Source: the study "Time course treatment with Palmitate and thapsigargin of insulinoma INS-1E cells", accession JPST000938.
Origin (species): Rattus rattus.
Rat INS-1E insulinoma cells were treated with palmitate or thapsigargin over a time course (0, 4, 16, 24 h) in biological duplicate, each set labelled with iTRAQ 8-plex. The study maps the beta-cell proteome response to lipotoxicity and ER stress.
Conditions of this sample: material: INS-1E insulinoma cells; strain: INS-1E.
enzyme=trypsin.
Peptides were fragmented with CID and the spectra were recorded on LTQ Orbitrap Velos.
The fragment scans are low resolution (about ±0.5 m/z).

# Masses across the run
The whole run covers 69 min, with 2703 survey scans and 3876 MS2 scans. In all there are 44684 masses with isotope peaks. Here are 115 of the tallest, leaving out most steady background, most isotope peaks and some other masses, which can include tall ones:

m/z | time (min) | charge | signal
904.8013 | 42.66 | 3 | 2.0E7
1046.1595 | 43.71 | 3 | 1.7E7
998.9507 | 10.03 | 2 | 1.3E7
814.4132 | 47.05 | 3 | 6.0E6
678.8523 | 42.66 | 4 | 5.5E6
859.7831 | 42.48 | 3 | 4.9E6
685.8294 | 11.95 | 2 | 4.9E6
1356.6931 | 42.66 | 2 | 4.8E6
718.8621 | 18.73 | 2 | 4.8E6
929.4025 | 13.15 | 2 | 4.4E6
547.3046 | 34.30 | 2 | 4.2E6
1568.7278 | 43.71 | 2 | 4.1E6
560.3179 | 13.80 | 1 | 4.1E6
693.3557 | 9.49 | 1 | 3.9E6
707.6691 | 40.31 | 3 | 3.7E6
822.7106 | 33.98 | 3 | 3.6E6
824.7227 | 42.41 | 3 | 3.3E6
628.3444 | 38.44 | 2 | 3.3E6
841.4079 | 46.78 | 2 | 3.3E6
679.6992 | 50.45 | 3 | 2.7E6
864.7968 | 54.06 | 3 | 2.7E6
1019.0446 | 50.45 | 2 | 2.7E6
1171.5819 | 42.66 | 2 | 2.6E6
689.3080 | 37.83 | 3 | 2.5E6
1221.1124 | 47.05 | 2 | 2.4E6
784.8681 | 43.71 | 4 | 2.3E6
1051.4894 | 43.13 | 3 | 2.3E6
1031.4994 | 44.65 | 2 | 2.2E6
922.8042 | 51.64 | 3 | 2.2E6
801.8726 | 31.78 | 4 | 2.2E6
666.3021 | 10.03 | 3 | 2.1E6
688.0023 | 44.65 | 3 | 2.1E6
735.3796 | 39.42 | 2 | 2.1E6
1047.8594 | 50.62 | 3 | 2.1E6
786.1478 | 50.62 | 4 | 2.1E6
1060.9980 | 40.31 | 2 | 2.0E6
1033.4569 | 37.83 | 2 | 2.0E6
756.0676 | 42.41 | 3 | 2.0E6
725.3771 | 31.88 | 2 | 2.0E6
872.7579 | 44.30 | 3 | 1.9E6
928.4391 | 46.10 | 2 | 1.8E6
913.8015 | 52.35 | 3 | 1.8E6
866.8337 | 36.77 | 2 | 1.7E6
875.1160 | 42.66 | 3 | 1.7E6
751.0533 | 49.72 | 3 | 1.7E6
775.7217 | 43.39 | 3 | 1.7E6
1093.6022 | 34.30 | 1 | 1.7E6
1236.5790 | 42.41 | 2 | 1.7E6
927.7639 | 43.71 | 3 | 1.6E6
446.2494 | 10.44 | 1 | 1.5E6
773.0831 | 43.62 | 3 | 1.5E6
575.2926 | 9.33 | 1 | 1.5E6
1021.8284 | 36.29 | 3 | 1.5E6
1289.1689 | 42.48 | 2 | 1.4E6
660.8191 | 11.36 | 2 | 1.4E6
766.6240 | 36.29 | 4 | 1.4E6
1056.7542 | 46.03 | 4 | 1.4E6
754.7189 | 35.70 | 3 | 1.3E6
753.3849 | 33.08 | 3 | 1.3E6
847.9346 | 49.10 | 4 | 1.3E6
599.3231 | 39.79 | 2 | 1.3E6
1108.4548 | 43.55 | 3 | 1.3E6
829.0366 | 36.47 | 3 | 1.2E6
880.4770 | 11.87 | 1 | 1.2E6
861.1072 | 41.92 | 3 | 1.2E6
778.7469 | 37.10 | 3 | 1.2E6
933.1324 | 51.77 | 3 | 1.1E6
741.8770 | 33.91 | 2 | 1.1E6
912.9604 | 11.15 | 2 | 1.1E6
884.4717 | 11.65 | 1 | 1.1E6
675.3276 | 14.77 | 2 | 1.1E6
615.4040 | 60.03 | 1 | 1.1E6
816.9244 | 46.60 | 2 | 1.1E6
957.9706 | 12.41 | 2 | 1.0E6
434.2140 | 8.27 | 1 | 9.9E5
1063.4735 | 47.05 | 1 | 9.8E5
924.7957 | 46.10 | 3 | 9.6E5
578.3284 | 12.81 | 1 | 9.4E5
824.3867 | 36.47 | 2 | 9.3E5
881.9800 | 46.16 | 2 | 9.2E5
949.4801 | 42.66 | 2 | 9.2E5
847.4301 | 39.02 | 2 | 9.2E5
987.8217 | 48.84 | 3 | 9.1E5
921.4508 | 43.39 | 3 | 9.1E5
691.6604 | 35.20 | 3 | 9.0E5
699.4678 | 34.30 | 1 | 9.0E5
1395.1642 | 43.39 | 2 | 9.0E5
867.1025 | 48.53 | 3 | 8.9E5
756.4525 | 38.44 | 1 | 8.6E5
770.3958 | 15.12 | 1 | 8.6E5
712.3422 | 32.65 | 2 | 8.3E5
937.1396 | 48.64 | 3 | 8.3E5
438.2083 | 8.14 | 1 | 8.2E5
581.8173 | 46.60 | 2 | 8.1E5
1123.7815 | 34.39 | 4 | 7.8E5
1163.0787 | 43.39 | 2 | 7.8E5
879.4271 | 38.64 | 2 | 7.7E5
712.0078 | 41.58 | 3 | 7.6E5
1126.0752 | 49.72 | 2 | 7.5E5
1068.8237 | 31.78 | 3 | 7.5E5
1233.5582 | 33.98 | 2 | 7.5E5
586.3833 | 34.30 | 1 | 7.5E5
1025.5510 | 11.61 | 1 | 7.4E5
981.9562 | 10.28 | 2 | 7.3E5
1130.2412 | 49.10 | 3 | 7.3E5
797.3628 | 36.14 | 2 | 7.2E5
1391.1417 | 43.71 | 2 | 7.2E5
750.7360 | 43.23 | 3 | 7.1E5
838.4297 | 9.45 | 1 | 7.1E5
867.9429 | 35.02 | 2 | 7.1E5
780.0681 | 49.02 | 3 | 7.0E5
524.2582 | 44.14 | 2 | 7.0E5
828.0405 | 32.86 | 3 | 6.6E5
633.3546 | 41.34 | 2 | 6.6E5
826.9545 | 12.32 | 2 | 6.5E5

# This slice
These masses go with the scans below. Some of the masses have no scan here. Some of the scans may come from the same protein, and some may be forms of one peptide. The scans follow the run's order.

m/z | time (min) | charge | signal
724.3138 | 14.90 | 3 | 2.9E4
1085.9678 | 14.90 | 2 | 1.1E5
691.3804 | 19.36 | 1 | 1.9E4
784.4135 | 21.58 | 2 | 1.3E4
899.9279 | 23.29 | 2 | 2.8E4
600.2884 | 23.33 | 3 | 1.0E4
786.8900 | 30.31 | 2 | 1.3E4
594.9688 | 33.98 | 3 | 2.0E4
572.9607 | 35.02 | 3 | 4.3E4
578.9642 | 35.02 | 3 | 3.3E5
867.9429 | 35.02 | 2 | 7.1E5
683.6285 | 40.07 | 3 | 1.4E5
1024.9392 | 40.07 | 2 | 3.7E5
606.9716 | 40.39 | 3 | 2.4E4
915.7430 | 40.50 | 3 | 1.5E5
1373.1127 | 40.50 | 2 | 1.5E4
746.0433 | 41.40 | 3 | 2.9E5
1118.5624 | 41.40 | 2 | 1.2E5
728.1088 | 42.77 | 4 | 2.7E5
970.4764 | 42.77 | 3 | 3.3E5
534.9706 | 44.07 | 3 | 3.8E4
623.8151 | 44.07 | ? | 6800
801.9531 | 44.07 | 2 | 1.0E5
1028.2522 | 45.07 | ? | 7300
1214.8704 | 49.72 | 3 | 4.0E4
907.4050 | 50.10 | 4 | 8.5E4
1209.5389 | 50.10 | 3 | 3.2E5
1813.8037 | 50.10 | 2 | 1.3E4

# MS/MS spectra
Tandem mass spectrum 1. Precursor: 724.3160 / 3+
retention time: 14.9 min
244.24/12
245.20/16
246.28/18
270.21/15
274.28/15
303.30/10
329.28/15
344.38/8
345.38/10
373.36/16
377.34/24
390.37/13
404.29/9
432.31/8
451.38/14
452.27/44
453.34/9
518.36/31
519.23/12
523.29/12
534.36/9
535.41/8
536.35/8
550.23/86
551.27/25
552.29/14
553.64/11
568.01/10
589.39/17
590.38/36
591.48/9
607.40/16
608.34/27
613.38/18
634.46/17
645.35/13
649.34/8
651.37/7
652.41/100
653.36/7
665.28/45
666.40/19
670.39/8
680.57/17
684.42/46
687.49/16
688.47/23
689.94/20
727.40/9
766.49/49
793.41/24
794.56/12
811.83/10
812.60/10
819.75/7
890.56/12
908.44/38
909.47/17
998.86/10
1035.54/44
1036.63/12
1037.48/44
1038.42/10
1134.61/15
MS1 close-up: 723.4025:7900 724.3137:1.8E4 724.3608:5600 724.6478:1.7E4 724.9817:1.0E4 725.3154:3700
Assigned peaks:
246.28: y2
303.30: y3
390.37: y4
432.31: b6^2
452.27: b1
453.34: b1+i
518.36: b8^2
523.29: b2
550.23: y5
551.27: y5+i
568.01: b9^2
634.46: b3-18
652.41: b3
653.36: b3+i
665.28: y6
666.40: y6+i
689.94: b11^2
766.49: b5
793.41: y8
794.56: y8+i
908.44: y9
909.47: y9+i
1035.54: b8
1036.63: b8+i
1037.48: y10
1038.42: y10+i
1134.61: b9
Interpretation: (itraq8)-M(ox)AEGGPGDVEDAGDC(cam)SGAR (secure, 99%)
From: Armadillo repeat-containing X-linked protein 3 (Armcx3, Q5XID7, Rattus norvegicus)

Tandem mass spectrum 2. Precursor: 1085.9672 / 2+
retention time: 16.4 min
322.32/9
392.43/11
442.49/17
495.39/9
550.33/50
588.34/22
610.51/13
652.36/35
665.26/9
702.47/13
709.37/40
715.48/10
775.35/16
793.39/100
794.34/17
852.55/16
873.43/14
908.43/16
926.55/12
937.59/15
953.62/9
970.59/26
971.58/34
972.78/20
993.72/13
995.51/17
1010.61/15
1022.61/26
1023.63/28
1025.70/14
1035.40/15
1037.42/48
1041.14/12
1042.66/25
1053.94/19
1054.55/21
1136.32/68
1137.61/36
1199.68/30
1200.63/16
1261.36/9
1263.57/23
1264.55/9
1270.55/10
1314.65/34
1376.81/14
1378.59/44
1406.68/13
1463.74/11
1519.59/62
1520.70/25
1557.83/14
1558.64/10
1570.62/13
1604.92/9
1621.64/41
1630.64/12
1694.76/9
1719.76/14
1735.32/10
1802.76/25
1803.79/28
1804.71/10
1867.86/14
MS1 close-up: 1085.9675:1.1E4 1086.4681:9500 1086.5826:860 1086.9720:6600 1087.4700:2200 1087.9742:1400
Same neutral mass as scan 1, at another charge, but 2 min later. Shared peaks include scan 1's b3, b8, y5, y6, y8, y9 and y10.
Assigned peaks:
495.39: a2
550.33: y5
652.36: b3
665.26: y6
709.37: b4
775.35: y8-18
793.39: y8
794.34: y8+i
908.43: y9
1035.40: b8
1037.42: y10
1136.32: y11
1263.57: b10
1264.55: b10+i
1378.59: b11
1519.59: y16
1520.70: y16+i
1621.64: b14
1630.64: y17-18
1719.76: y18
Interpretation: (itraq8)-M(ox)AEGGPGDVEDAGDC(cam)SGAR (secure, 99%)
From: Armadillo repeat-containing X-linked protein 3 (Armcx3, Q5XID7, Rattus norvegicus)

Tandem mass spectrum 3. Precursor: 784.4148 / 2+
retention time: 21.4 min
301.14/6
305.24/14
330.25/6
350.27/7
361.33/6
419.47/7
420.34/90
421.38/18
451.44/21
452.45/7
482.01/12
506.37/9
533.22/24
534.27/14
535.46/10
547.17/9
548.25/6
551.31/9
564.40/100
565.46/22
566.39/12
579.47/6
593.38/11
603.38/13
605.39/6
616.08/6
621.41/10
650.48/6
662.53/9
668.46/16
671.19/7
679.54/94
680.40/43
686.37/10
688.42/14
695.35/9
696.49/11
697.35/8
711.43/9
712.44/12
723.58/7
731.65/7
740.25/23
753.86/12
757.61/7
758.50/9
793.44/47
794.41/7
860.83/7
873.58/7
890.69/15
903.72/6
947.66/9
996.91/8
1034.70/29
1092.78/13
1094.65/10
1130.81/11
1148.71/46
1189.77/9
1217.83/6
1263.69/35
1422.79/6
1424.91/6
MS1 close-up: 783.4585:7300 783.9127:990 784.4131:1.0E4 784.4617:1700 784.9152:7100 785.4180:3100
Assigned peaks:
361.33: y3
420.34: b1
421.38: b1+i
506.37: a3
593.38: a4
603.38: b4-18
621.41: b4
650.48: a5
688.42: y6
757.61: y7-18
758.50: y7-17
793.44: b6
794.41: b6+i
873.58: y8-17
890.69: y8
947.66: y9
1034.70: y10
1094.65: b9
1148.71: y12
1189.77: b10-18
Interpretation: (itraq8)-DGGSGN(deam)STIIVSR (secure, 98%)
From: E3 ubiquitin-protein ligase HUWE1 (Huwe1, P51593, Rattus norvegicus)

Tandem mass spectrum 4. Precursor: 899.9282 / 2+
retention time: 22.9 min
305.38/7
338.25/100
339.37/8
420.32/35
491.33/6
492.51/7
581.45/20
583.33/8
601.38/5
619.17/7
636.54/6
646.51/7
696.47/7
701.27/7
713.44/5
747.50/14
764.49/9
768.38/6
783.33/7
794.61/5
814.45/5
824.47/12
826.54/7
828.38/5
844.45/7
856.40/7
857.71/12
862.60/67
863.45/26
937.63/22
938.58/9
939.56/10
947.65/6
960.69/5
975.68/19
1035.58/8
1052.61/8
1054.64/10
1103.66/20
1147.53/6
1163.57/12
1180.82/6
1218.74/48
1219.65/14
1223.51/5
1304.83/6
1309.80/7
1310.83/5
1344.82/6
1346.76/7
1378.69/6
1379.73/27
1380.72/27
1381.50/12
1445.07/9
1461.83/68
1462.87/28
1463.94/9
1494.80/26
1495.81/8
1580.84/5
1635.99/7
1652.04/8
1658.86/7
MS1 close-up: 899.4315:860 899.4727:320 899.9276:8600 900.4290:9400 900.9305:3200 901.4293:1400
Assigned peaks:
338.25: y2
420.32: b1
491.33: b2
581.45: y4
601.38: b3-18
696.47: y5
747.50: b4
824.47: y6
844.45: b5-18
862.60: b5
863.45: b5+i
937.63: y7
938.58: y7+i
947.65: a6
975.68: b6
1035.58: y8-17
1052.61: y8
1103.66: b7
1163.57: y9-17
1218.74: b8
1219.65: b8+i
1346.76: b9
1379.73: y11
1380.72: y11+i
1461.83: b10
1462.87: b10+i
Interpretation: (itraq8)-DAQQDLQDQDYR (secure, 99%)
From: RNA binding motif protein 6 (Rbm6, A0A8I6A326, Rattus norvegicus)

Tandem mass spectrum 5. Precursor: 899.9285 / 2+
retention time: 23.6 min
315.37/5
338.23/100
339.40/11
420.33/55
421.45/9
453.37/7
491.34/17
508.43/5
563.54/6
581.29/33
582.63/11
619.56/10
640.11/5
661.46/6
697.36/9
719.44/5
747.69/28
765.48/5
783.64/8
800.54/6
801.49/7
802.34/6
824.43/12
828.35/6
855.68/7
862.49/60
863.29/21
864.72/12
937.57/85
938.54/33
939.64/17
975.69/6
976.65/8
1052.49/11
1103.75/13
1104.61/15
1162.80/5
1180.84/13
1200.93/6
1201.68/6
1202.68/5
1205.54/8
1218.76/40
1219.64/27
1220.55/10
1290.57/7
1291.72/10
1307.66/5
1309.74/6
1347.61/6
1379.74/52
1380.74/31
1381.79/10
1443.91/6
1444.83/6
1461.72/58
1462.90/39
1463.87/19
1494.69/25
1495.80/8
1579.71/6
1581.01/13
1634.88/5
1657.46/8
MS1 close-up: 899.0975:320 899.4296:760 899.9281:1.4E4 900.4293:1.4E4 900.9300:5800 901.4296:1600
The same precursor as scan 4. Shared peaks include that scan's b8, b10, y2, y4, y6, y7, y8 and y11.
Assigned peaks:
338.23: y2
420.33: b1
421.45: b1+i
453.37: y3
491.34: b2
581.29: y4
619.56: b3
719.44: a4
824.43: y6
862.49: b5
937.57: y7
938.54: y7+i
975.69: b6
1052.49: y8
1103.75: b7
1218.76: b8
1219.64: b8+i
1290.57: y10-18
1291.72: y10-17
1379.74: y11
1380.74: y11+i
1461.72: b10
1462.90: b10+i
Interpretation: (itraq8)-DAQQDLQDQDYR (secure, 99%)
From: RNA binding motif protein 6 (Rbm6, A0A8I6A326, Rattus norvegicus)

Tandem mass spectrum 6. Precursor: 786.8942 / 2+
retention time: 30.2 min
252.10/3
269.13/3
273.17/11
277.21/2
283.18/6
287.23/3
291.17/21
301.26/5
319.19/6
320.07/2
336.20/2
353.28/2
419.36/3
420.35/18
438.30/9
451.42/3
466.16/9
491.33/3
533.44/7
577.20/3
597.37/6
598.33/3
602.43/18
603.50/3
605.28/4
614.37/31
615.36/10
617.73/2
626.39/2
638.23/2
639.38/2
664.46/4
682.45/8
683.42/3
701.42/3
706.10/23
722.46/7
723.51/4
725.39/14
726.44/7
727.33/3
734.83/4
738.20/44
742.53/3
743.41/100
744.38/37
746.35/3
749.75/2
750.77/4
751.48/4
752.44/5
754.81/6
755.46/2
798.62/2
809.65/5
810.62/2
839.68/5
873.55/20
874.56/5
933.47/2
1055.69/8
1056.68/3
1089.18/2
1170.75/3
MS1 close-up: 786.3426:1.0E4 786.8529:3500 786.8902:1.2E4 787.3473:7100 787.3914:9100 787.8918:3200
Assigned peaks: -
Interpretation: no peptide assigned

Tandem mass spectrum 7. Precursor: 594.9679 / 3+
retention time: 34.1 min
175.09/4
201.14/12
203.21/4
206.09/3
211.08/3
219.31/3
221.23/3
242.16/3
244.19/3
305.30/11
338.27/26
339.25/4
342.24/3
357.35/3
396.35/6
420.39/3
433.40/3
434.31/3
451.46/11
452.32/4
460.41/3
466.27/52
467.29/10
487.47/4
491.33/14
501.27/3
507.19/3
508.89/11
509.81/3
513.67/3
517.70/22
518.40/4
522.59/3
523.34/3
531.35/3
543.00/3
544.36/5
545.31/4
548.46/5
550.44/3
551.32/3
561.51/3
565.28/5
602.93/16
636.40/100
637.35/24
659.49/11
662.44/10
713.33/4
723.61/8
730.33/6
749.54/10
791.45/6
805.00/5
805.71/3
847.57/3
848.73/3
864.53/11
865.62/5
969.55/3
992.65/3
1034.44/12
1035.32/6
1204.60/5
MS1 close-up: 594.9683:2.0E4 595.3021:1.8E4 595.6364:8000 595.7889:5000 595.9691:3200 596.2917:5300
Assigned peaks:
175.09: y1
338.27: y2
420.39: b1
451.46: b6-18^2
460.41: b6^2
466.27: y3
467.29: y3+i
491.33: b2
508.89: b7-18^2
517.70: b7^2
531.35: b3-17
548.46: b3
602.93: b9^2
636.40: y5
637.35: y5+i
659.49: b10^2
662.44: b4
723.61: b11^2
749.54: y6
791.45: b5
805.00: b12^2
864.53: y7
865.62: y7+i
992.65: y8
1034.44: b7
1035.32: b7+i
1204.60: b9
Interpretation: (itraq8)-N(deam)AGNEQDLGIQYR (secure, 98%)
From: Catenin alpha-1 (Ctnna1, Q5U302, Rattus norvegicus)

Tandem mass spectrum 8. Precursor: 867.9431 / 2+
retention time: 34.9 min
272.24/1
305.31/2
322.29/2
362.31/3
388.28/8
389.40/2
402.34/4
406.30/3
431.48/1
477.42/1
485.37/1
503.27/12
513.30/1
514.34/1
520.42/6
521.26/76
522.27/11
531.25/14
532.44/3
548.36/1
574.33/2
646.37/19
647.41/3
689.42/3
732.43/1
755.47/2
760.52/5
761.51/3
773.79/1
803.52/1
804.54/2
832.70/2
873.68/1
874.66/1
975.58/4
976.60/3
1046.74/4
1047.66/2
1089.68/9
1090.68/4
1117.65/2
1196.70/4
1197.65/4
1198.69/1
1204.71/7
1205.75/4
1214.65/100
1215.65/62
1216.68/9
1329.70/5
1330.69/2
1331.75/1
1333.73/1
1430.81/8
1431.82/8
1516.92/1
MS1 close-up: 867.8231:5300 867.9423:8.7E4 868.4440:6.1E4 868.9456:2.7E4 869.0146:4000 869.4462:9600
Assigned peaks:
402.34: y3
406.30: b1
503.27: b2-18
521.26: b2
522.27: b2+i
531.25: y4
532.44: y4+i
646.37: y5
647.41: y5+i
689.42: b4
760.52: b5
975.58: y8
976.60: y8+i
1046.74: y9
1047.66: y9+i
1089.68: b8
1090.68: b8+i
1196.70: y11-18
1197.65: y11-17
1198.69: y11-17+i
1204.71: b9
1205.75: b9+i
1214.65: y11
1215.65: y11+i
1329.70: y12
1330.69: y12+i
1333.73: b10
Interpretation: (itraq8)-TDPAALTDDEINR (secure, 99%)
From: C-1-tetrahydrofolate synthase, cytoplasmic (Mthfd1, P27653, Rattus norvegicus)

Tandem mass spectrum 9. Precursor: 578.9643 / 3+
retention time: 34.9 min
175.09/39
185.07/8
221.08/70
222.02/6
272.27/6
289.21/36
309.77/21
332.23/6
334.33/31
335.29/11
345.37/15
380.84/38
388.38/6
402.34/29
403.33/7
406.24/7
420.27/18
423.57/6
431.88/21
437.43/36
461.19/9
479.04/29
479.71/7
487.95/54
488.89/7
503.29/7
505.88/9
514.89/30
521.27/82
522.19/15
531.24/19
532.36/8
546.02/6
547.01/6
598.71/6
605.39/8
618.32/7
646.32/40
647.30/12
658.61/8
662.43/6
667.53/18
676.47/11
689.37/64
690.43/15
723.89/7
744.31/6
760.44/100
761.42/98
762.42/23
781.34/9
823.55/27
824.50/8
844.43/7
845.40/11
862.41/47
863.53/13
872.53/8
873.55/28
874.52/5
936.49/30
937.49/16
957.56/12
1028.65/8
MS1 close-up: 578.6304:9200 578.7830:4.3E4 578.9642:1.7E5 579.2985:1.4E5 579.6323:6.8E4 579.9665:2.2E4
Same neutral mass as scan 8, in a different charge state and at about the same time. Recurring here: that scan's b1, b2, b4, b5, y3, y4 and y5.
Assigned peaks:
175.09: y1
289.21: y2
309.77: b3^2
345.37: b4^2
380.84: b5^2 or y6^2
402.34: y3
403.33: y3+i
406.24: b1
431.88: y7^2
437.43: b6^2
487.95: b7^2
503.29: b2-18
514.89: y9-18^2
521.27: b2
522.19: b2+i
531.24: y4
532.36: y4+i
618.32: b3
646.32: y5
647.30: y5+i
667.53: b10^2
689.37: b4
690.43: b4+i
723.89: b11^2
744.31: y6-17
760.44: b5
781.34: b12^2
844.43: y7-18
845.40: y7-17
862.41: y7
863.53: y7+i
873.55: b6
874.52: b6+i
Interpretation: (itraq8)-TDPAALTDDEINR (secure, 99%)
From: C-1-tetrahydrofolate synthase, cytoplasmic (Mthfd1, P27653, Rattus norvegicus)

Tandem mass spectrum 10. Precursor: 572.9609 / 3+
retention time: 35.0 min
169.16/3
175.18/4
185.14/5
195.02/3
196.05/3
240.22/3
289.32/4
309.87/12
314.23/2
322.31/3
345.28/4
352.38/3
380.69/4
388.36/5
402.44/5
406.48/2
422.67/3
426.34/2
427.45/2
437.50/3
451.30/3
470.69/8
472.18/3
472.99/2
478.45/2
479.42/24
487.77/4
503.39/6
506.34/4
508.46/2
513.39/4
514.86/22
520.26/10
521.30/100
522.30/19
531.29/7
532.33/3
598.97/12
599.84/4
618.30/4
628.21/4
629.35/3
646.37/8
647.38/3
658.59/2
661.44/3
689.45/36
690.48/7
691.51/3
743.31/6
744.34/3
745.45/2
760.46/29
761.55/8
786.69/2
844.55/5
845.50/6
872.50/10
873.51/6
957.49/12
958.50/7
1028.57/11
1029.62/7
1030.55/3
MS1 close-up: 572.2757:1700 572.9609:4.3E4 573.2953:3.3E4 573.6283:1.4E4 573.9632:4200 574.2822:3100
Assigned peaks: -
Interpretation: unidentified

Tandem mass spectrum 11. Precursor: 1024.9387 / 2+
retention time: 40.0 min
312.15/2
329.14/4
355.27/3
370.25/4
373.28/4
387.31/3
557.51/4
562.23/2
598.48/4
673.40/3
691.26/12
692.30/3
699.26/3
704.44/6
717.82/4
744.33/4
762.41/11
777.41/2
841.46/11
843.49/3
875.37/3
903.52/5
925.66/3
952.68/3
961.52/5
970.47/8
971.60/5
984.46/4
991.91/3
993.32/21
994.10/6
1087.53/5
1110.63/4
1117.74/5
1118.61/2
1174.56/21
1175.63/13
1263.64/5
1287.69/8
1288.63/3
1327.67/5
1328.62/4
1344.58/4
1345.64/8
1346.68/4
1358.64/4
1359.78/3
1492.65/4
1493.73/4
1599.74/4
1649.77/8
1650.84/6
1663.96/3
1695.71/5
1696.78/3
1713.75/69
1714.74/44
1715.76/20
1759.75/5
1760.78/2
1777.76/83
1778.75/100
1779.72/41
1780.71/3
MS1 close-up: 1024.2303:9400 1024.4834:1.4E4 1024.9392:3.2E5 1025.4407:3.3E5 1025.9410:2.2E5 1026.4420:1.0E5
Assigned peaks:
370.25: y3-17
387.31: y3
562.23: b4
691.26: b5
692.30: b5+i
704.44: y6
744.33: b6-18
762.41: b6
841.46: y7
875.37: b7
970.47: y8
971.60: y8+i
1174.56: y10
1175.63: y10+i
1287.69: y11
1288.63: y11+i
1327.67: b11-18
1345.64: b11
1346.68: b11+i
1358.64: y12
1359.78: y12+i
1492.65: b12
1493.73: b12+i
1713.75: y15-17
1714.74: y15-17+i
1759.75: b15-18
1777.76: b15
1778.75: b15+i
Interpretation: (ac)-M(ox)EDQEALGFEHM(ox)GLDPR (secure, 99%)
From: Probable ATP-dependent RNA helicase DDX56 (Ddx56, A0A0G2K0E0, Rattus norvegicus)

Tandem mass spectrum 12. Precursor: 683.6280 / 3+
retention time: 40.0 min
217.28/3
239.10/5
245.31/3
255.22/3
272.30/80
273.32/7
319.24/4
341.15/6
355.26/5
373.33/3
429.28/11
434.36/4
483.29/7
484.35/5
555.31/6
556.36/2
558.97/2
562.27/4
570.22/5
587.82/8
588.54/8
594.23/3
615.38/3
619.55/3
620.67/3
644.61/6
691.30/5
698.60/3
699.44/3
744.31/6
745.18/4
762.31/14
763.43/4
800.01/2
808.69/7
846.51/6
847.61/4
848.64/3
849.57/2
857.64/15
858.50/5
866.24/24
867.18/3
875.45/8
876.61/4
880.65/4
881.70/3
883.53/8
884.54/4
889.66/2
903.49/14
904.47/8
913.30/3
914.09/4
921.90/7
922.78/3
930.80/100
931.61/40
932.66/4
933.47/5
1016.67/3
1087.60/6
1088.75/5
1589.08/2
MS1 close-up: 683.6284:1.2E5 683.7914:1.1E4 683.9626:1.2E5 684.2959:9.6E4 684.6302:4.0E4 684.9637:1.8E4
Same neutral mass as scan 11, at another charge and at about the same time. The peaks in common include that scan's b4, b5, b6 and b7.
Assigned peaks:
255.22: y2-17
272.30: y2
319.24: b2
434.36: b3
483.29: y4-17
562.27: b4
587.82: y10^2
644.61: y11^2
691.30: b5
762.31: b6
763.43: b6+i
808.69: y14^2
866.24: y15^2
875.45: b7
876.61: b7+i
889.66: b15^2
930.80: y16^2
Interpretation: (ac)-M(ox)EDQEALGFEHM(ox)GLDPR (secure, 99%)
From: Probable ATP-dependent RNA helicase DDX56 (Ddx56, A0A0G2K0E0, Rattus norvegicus)

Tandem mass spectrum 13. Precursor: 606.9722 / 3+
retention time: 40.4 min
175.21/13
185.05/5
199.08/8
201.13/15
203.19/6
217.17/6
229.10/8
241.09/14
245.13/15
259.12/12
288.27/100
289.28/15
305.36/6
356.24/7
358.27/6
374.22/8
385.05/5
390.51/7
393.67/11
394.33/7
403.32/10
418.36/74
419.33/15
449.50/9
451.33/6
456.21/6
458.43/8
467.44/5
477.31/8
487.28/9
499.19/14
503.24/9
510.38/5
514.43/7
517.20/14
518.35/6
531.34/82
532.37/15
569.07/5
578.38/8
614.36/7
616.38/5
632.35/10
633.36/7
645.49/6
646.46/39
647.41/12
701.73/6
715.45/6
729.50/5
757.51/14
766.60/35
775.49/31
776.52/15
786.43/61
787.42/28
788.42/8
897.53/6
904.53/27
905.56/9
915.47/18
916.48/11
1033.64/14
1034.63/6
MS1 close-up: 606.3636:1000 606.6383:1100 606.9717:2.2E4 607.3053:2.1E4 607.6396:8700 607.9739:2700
Assigned peaks:
175.21: y1
259.12: y4^2
288.27: y2
358.27: y6^2
393.67: y7^2
403.32: y3
418.36: b1
419.33: b1+i
458.43: y8^2
517.20: y4 or b6^2
531.34: b2
532.37: b2+i
578.38: y10-18^2
614.36: y5-18
632.35: y5
646.46: b3
647.41: b3+i
715.45: y6
757.51: b4-18 or b11-18^2
766.60: b11^2
775.49: b4
776.52: b4+i
786.43: y7
787.42: y7+i
904.53: b5
905.56: b5+i
915.47: y8
916.48: y8+i
1033.64: b6
1034.63: b6+i
Interpretation: (itraq8)-LLDEEEAT(-h2o)DNDLR (uncertain, 60%); (itraq8)-LLDEEEATDND(-h2o)LR (outside chance, 15%); (itraq8)-LLDEEEATD(-h2o)NDLR (outside chance, 15%)
The peaks do not settle the modification site.
From: Programmed cell death 6-interacting protein (Pdcd6ip, Q9QZA2, Rattus norvegicus)

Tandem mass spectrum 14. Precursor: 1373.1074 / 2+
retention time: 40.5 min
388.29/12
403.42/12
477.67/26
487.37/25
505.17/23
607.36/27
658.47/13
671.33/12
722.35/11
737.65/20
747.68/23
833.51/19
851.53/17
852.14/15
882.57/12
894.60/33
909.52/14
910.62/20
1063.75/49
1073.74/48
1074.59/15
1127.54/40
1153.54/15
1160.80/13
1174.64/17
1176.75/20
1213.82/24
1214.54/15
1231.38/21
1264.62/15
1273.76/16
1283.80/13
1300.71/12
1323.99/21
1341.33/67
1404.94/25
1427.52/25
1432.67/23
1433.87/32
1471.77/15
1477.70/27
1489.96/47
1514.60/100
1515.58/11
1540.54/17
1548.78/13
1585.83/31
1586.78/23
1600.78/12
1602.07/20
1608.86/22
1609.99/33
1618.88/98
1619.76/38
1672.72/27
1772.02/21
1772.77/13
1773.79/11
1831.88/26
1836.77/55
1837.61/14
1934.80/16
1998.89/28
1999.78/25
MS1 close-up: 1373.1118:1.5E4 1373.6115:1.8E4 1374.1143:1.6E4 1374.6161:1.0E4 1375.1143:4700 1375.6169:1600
Assigned peaks:
487.37: b2-18
671.33: y5
747.68: b4
882.57: a5
910.62: b5
1073.74: b6
1074.59: b6+i
1127.54: y9
1160.80: b7
1213.82: b8-18
1300.71: b9-18
1427.52: y12
1432.67: b10
1471.77: b11-18
1489.96: b11
1514.60: y13
1515.58: y13+i
1585.83: y14
1586.78: y14+i
1600.78: b12-18
1618.88: b12
1619.76: b12+i
1672.72: y15
1998.89: y17
1999.78: y17+i
Interpretation: (itraq8)-TVIEYYSASNGEPDEDAYDM(ox)R (secure, 99%)
From: N-alpha-acetyltransferase 20 (Naa20, F7FBG0, Rattus norvegicus)

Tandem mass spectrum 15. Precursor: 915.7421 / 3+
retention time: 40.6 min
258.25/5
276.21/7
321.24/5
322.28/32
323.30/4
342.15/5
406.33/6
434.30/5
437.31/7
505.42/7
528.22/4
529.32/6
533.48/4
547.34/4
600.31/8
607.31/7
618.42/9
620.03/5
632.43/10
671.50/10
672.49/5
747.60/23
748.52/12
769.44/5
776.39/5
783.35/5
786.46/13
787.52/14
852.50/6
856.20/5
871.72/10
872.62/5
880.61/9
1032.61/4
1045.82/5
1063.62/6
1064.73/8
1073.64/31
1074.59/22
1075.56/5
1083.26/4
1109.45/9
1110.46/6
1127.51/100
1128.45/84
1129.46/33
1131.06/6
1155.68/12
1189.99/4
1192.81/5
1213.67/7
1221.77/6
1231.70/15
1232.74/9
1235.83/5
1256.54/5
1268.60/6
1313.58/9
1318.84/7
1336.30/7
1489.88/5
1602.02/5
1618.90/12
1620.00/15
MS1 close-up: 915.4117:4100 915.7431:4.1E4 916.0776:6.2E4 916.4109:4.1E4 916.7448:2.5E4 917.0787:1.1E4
The same neutral mass as scan 14, at another charge and at about the same time. Recurring here: scan 14's b4, b11, b12, y5 and y9.
Assigned peaks:
322.28: y2
406.33: b1
437.31: y3
505.42: b2
600.31: y4
618.42: b3
671.50: y5
672.49: y5+i
747.60: b4
748.52: b4+i
769.44: y6-17
786.46: y6
1064.73: y18^2 or b17-18^2
1073.64: b6 or b17^2
1109.45: y9-18
1127.51: y9
1128.45: y9+i
1213.67: b8-18
1231.70: b8
1232.74: b8+i
1256.54: y10
1313.58: y11
1318.84: b9
1489.88: b11
1618.90: b12
Interpretation: (itraq8)-TVIEYYSASNGEPDEDAYDM(ox)R (secure, 99%)
From: N-alpha-acetyltransferase 20 (Naa20, F7FBG0, Rattus norvegicus)

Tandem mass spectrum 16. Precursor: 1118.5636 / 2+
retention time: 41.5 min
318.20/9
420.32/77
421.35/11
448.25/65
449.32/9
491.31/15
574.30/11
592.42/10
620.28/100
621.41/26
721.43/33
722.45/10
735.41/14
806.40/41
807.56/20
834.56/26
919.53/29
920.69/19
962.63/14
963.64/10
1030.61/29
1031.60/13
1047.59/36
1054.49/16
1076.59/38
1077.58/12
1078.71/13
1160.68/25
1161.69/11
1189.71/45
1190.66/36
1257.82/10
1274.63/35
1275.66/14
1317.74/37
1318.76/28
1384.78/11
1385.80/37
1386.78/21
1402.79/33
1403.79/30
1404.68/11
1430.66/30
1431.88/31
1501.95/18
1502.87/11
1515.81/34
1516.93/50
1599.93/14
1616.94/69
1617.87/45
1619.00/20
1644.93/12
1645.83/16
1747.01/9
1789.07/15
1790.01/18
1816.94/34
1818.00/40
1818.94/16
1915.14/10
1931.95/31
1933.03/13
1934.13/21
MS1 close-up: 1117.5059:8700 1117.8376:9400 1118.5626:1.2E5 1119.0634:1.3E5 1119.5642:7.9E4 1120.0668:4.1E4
Assigned peaks:
318.20: y2-17
420.32: b1
421.35: b1+i
448.25: y3
449.32: y3+i
491.31: b2
574.30: b3-18
592.42: b3
620.28: y5
621.41: y5+i
721.43: b4
722.45: b4+i
735.41: y6
806.40: y7
807.56: y7+i
834.56: b5
919.53: y8
920.69: y8+i
962.63: b6
963.64: b6+i
1030.61: y9-17
1031.60: y9-17+i
1047.59: y9
1076.59: b7
1077.58: b7+i
1160.68: y10
1161.69: y10+i
1189.71: b8
1190.66: b8+i
1274.63: y11
1275.66: y11+i
1317.74: b9
1318.76: b9+i
1384.78: y12-18
1402.79: y12
1403.79: y12+i
1501.95: b11
1502.87: b11+i
1515.81: y13
1599.93: b12-17
1616.94: b12
1617.87: b12+i
1644.93: y14
1789.07: b14
1790.01: b14+i
1816.94: y16
1818.00: y16+i
Interpretation: (itraq8)-DATEIQNIQIADGDIC(cam)R (secure, 99%)
From: Vacuolar protein sorting-associated protein 26C (Vps26c, A0A8I6A9V7, Rattus norvegicus)

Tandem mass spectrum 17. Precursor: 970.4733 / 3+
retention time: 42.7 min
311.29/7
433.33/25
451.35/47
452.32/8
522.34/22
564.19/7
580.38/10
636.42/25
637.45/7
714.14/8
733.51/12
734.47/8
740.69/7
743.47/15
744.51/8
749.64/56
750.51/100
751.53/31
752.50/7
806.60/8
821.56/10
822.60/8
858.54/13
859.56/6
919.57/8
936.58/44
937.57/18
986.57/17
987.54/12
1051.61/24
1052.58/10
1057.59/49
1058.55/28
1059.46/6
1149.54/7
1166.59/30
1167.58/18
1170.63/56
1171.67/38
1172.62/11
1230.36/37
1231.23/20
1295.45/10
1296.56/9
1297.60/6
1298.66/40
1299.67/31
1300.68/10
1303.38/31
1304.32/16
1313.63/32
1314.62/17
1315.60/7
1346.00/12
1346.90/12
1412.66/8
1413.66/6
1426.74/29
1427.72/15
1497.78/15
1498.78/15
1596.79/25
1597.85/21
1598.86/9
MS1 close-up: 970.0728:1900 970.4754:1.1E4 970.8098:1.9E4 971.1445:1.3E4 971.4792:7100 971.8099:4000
Assigned peaks:
433.33: b1
451.35: y1
452.32: y1+i
522.34: y2
580.38: b2
636.42: y3
637.45: y3+i
714.14: b9^2
733.51: y11-18^2 or y4-17
740.69: b10-18^2
743.47: b3
744.51: b3+i
749.64: b10^2
750.51: y4
751.53: y4+i
806.60: y12^2
821.56: y5
858.54: b4
859.56: b4+i
919.57: y6-17
936.58: y6
937.57: y6+i
986.57: b5
1051.61: y7
1052.58: y7+i
1057.59: b6
1058.55: b6+i
1149.54: y8-17
1166.59: y8
1167.58: y8+i
1170.63: b7
1171.67: b7+i
1230.36: b19^2
1298.66: b8
1299.67: b8+i
1313.63: y9
1314.62: y9+i
1412.66: y10
1413.66: y10+i
1426.74: b9
1427.72: b9+i
1497.78: b10
1498.78: b10+i
1596.79: b11
1597.85: b11+i
Interpretation: (itraq8)-QFYDQALQQAVM(ox)DDDANNAK(itraq8) (secure, 99%)
From: CD81 antigen (Cd81, Q62745, Rattus norvegicus)

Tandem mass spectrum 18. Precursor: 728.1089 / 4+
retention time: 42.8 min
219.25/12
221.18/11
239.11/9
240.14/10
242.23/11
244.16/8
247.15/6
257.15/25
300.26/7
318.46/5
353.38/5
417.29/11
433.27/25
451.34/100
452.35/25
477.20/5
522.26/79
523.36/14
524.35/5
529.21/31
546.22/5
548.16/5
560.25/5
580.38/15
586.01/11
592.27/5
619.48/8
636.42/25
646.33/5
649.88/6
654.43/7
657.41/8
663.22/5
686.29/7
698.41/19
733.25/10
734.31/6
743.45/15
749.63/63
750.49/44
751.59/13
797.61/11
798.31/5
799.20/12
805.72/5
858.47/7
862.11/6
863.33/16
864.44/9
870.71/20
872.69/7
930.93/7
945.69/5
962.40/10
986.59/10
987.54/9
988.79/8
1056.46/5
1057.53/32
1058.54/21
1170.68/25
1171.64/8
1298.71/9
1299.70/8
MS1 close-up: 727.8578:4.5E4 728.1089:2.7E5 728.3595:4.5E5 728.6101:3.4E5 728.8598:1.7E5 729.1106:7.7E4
The same neutral mass as scan 17, at another charge and at about the same time. The peaks in common include that scan's b6, b7, b8, b10^2, y1, y2, y3 and y4.
Assigned peaks:
433.27: b1
451.34: y1
452.35: y1+i
522.26: y2
523.36: y2+i
529.21: b6^2
580.38: b2
586.01: b7^2
619.48: y3-17
636.42: y3
657.41: y9^2
743.45: b3
749.63: b10^2
750.49: y4
751.59: y4+i
797.61: y12-18^2
799.20: b11^2
858.47: b4
870.71: y13^2
872.69: b12^2
962.40: y15^2
986.59: b5
1057.53: b6
1058.54: b6+i
1170.68: b7
1171.64: b7+i
1298.71: b8
1299.70: b8+i
Interpretation: (itraq8)-QFYDQALQQAVM(ox)DDDANNAK(itraq8) (secure, 99%)
From: CD81 antigen (Cd81, Q62745, Rattus norvegicus)

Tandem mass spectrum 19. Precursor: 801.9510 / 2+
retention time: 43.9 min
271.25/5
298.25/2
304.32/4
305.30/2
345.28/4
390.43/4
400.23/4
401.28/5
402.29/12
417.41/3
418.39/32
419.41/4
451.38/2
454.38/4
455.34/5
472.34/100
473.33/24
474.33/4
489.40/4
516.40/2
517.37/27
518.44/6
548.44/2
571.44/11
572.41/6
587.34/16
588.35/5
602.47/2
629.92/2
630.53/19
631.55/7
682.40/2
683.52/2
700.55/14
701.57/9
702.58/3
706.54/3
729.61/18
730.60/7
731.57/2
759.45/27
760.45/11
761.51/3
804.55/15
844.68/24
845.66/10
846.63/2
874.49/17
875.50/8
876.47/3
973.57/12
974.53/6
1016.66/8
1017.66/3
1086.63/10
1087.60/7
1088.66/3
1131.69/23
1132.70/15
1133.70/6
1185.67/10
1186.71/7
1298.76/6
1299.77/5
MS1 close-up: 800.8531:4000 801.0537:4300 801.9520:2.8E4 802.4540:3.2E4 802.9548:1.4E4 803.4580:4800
Assigned peaks:
390.43: a1
418.39: b1
419.41: b1+i
454.38: y4-18
455.34: y4-17
472.34: y4
473.33: y4+i
489.40: a2
517.37: b2
518.44: b2+i
587.34: y5
588.35: y5+i
602.47: a3
630.53: b3
631.55: b3+i
729.61: b4
730.60: b4+i
759.45: y7
760.45: y7+i
844.68: b5
845.66: b5+i
874.49: y8
875.50: y8+i
973.57: y9
974.53: y9+i
1016.66: b7
1017.66: b7+i
1086.63: y10
1087.60: y10+i
1131.69: b8
1132.70: b8+i
1185.67: y11
1186.71: y11+i
Interpretation: (itraq8)-LVIVN(deam)GDDPLSR (secure, 99%)
From: DNA-directed RNA polymerase subunit (Polr2a, D4A5A6, Rattus norvegicus)

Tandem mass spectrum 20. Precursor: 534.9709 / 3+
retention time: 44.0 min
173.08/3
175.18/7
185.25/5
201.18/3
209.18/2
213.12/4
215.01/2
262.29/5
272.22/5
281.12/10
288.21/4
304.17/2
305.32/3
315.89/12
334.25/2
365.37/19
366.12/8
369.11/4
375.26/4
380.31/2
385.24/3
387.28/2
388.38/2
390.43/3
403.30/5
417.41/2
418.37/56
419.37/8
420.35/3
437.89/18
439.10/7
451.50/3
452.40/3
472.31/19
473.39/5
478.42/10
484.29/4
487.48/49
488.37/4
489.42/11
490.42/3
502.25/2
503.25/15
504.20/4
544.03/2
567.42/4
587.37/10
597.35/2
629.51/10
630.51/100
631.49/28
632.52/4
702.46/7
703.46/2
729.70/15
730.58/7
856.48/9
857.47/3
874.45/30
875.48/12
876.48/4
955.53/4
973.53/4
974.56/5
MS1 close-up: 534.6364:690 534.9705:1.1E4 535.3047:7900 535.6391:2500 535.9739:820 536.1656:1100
The same neutral mass as scan 19, in a different charge state and at about the same time. The peaks in common include scan 19's b1, b3, b4, y4, y5, y8 and y9.
Assigned peaks:
175.18: y1
262.29: y2
315.89: b3^2
365.37: b4^2
375.26: y3
380.31: y7^2
390.43: a1
418.37: b1
419.37: b1+i
437.89: y8^2
472.31: y4
473.39: y4+i
478.42: y9-18^2
487.48: y9^2
489.42: a2
544.03: y10^2
587.37: y5
630.51: b3
631.49: b3+i
702.46: y6
703.46: y6+i
729.70: b4
730.58: b4+i
856.48: y8-18
874.45: y8
875.48: y8+i
955.53: y9-18
973.53: y9
Interpretation: (itraq8)-LVIVN(deam)GDDPLSR (probable, 95%)
From: DNA-directed RNA polymerase subunit (Polr2a, D4A5A6, Rattus norvegicus)

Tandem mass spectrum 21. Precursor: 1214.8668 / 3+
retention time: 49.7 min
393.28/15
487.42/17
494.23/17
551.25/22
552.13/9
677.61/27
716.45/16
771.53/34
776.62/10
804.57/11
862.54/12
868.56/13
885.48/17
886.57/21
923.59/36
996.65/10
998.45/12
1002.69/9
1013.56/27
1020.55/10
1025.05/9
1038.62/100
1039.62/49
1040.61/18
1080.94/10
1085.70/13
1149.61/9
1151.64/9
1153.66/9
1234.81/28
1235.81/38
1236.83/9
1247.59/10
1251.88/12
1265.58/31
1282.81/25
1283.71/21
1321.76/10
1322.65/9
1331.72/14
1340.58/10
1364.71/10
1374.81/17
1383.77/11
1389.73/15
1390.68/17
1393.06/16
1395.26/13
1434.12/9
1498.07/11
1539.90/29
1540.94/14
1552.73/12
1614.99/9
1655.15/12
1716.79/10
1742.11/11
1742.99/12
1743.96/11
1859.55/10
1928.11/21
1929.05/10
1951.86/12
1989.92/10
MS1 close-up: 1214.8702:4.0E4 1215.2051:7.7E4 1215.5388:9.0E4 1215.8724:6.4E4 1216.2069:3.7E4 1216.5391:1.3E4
Assigned peaks:
677.61: b4
776.62: b5
1038.62: b7
1039.62: b7+i
1234.81: b9
1321.76: b10
1322.65: b10+i
1374.81: b11-18
1389.73: y12
1393.06: b11
1434.12: y25^2
1539.90: b12
1540.94: b12+i
1552.73: y13
1655.15: b13
1742.11: b14
1742.99: b14+i
1928.11: b16
1929.05: b16+i
Interpretation: (itraq8)-SGDLVFDPVSAFDSGEYYC(cam)EAQNGYGTAM(diox)R (outside chance, 35%)
From: Junctional adhesion molecule A (F11r, Q9JHY1, Rattus norvegicus), if the peptide is right

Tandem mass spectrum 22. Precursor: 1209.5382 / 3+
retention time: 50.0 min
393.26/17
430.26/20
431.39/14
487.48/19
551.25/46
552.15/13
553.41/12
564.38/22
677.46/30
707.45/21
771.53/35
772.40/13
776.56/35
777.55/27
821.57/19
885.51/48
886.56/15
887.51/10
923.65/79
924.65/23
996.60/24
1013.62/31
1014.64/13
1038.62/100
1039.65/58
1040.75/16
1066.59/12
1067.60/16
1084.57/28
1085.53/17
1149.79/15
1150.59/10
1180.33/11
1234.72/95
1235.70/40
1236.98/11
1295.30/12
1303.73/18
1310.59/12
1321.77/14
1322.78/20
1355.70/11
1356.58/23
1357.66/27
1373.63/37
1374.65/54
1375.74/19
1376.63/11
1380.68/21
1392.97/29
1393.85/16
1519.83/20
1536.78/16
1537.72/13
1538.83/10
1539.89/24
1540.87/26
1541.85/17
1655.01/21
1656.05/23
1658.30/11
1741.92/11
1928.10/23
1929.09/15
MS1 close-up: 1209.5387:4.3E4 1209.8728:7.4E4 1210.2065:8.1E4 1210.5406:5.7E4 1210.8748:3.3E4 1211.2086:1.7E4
Assigned peaks:
393.26: y3
551.25: y5
552.15: y5+i
564.38: b3
677.46: b4
771.53: y7
772.40: y7+i
776.56: b5
885.51: y8
886.56: y8+i
923.65: b6
924.65: b6+i
996.60: y9-17
1013.62: y9
1014.64: y9+i
1038.62: b7
1039.65: b7+i
1066.59: y10-18
1067.60: y10-17
1084.57: y10
1085.53: y10+i
1234.72: b9
1235.70: b9+i
1295.30: y23^2
1303.73: b10-18
1321.77: b10
1355.70: y12-18
1356.58: y12-17
1373.63: y12
1536.78: y13
1537.72: y13+i
1539.89: b12
1540.87: b12+i
1655.01: b13
1656.05: b13+i
1741.92: b14
1928.10: b16
1929.09: b16+i
Interpretation: (itraq8)-SGDLVFDPVSAFDSGEYYC(cam)EAQNGYGTAM(ox)R (secure, 99%)
From: Junctional adhesion molecule A (F11r, Q9JHY1, Rattus norvegicus)

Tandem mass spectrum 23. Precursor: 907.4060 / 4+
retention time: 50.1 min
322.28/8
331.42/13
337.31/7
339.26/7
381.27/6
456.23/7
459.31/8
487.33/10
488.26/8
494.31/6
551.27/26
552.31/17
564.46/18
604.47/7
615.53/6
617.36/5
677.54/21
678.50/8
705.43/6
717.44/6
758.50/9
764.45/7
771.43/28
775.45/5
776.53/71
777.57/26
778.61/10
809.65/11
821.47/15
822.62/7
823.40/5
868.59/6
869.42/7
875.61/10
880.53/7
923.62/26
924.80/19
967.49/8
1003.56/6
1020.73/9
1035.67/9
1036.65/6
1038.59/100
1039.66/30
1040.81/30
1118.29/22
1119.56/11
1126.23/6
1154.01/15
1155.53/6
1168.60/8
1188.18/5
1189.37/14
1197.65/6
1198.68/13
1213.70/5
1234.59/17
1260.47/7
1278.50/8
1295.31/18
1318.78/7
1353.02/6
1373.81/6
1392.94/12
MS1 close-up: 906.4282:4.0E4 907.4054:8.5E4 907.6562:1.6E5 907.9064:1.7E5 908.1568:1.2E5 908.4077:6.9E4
The same neutral mass as scan 22, at another charge and at about the same time. Shared peaks include that scan's b5, b6, b7, b9, y5, y7, y12 and y23^2.
Assigned peaks:
322.28: y2
494.31: y4
551.27: y5
564.46: b3
677.54: b4
678.50: b4+i
758.50: b5-18
771.43: y7
776.53: b5
777.57: b5+i
923.62: b6
924.80: b6+i
1020.73: b7-18
1035.67: y18-18^2
1038.59: b7
1039.66: b7+i
1118.29: y19^2
1188.18: y21-18^2
1198.68: b19-18^2
1213.70: y11
1234.59: b9
1295.31: y23^2
1373.81: y12
1392.94: b11
Interpretation: (itraq8)-SGDLVFDPVSAFDSGEYYC(cam)EAQNGYGTAM(ox)R (probable, 90%)
From: Junctional adhesion molecule A (F11r, Q9JHY1, Rattus norvegicus)

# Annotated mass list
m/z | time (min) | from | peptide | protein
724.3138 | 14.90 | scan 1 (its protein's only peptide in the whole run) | (itraq8)-M(ox)AEGGPGDVEDAGDC(cam)SGAR | Armcx3 (rests on one peptide)
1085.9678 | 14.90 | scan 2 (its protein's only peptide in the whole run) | (itraq8)-M(ox)AEGGPGDVEDAGDC(cam)SGAR | Armcx3 (rests on one peptide)
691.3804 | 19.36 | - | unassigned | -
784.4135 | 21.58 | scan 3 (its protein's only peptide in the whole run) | (itraq8)-DGGSGN(deam)STIIVSR | Huwe1 (rests on one peptide)
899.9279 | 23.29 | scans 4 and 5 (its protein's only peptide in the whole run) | (itraq8)-DAQQDLQDQDYR | Rbm6 (rests on one peptide)
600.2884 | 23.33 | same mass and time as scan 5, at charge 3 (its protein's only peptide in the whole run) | (itraq8)-DAQQDLQDQDYR | Rbm6 (rests on one peptide)
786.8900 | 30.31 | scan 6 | unassigned | -
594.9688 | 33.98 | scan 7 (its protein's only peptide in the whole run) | (itraq8)-N(deam)AGNEQDLGIQYR | Ctnna1 (rests on one peptide)
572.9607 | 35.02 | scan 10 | unassigned | -
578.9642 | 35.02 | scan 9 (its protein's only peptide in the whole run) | (itraq8)-TDPAALTDDEINR | Mthfd1 (rests on one peptide)
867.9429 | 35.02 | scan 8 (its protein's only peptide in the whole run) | (itraq8)-TDPAALTDDEINR | Mthfd1 (rests on one peptide)
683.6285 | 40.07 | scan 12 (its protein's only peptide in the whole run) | (ac)-M(ox)EDQEALGFEHM(ox)GLDPR | Ddx56 (rests on one peptide)
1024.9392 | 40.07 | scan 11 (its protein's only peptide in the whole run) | (ac)-M(ox)EDQEALGFEHM(ox)GLDPR | Ddx56 (rests on one peptide)
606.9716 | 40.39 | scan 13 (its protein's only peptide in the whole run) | (itraq8)-LLDEEEAT(-h2o)DNDLR (site uncertain) | Pdcd6ip (rests on one peptide)
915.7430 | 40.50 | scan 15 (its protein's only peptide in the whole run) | (itraq8)-TVIEYYSASNGEPDEDAYDM(ox)R | Naa20 (rests on one peptide)
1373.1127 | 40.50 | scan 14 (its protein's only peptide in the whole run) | (itraq8)-TVIEYYSASNGEPDEDAYDM(ox)R | Naa20 (rests on one peptide)
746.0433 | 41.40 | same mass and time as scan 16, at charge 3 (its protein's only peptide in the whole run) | (itraq8)-DATEIQNIQIADGDIC(cam)R | Vps26c (rests on one peptide)
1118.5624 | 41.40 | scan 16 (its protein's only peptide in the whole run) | (itraq8)-DATEIQNIQIADGDIC(cam)R | Vps26c (rests on one peptide)
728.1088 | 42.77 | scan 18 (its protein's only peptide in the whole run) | (itraq8)-QFYDQALQQAVM(ox)DDDANNAK(itraq8) | Cd81 (rests on one peptide)
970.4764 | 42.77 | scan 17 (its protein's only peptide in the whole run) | (itraq8)-QFYDQALQQAVM(ox)DDDANNAK(itraq8) | Cd81 (rests on one peptide)
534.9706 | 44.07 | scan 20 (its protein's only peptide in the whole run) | (itraq8)-LVIVN(deam)GDDPLSR | Polr2a (rests on one peptide)
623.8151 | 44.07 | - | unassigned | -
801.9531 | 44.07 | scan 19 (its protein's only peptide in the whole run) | (itraq8)-LVIVN(deam)GDDPLSR | Polr2a (rests on one peptide)
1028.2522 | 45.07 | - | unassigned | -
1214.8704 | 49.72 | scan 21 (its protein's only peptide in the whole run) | (itraq8)-SGDLVFDPVSAFDSGEYYC(cam)EAQNGYGTAM(diox)R (only a guess) | F11r, if the peptide is right (rests on one peptide)
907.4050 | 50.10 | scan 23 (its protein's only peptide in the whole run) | (itraq8)-SGDLVFDPVSAFDSGEYYC(cam)EAQNGYGTAM(ox)R | F11r (rests on one peptide)
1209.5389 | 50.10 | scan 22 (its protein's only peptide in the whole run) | (itraq8)-SGDLVFDPVSAFDSGEYYC(cam)EAQNGYGTAM(ox)R | F11r (rests on one peptide)
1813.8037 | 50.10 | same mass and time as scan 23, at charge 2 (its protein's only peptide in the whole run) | (itraq8)-SGDLVFDPVSAFDSGEYYC(cam)EAQNGYGTAM(ox)R | F11r (rests on one peptide)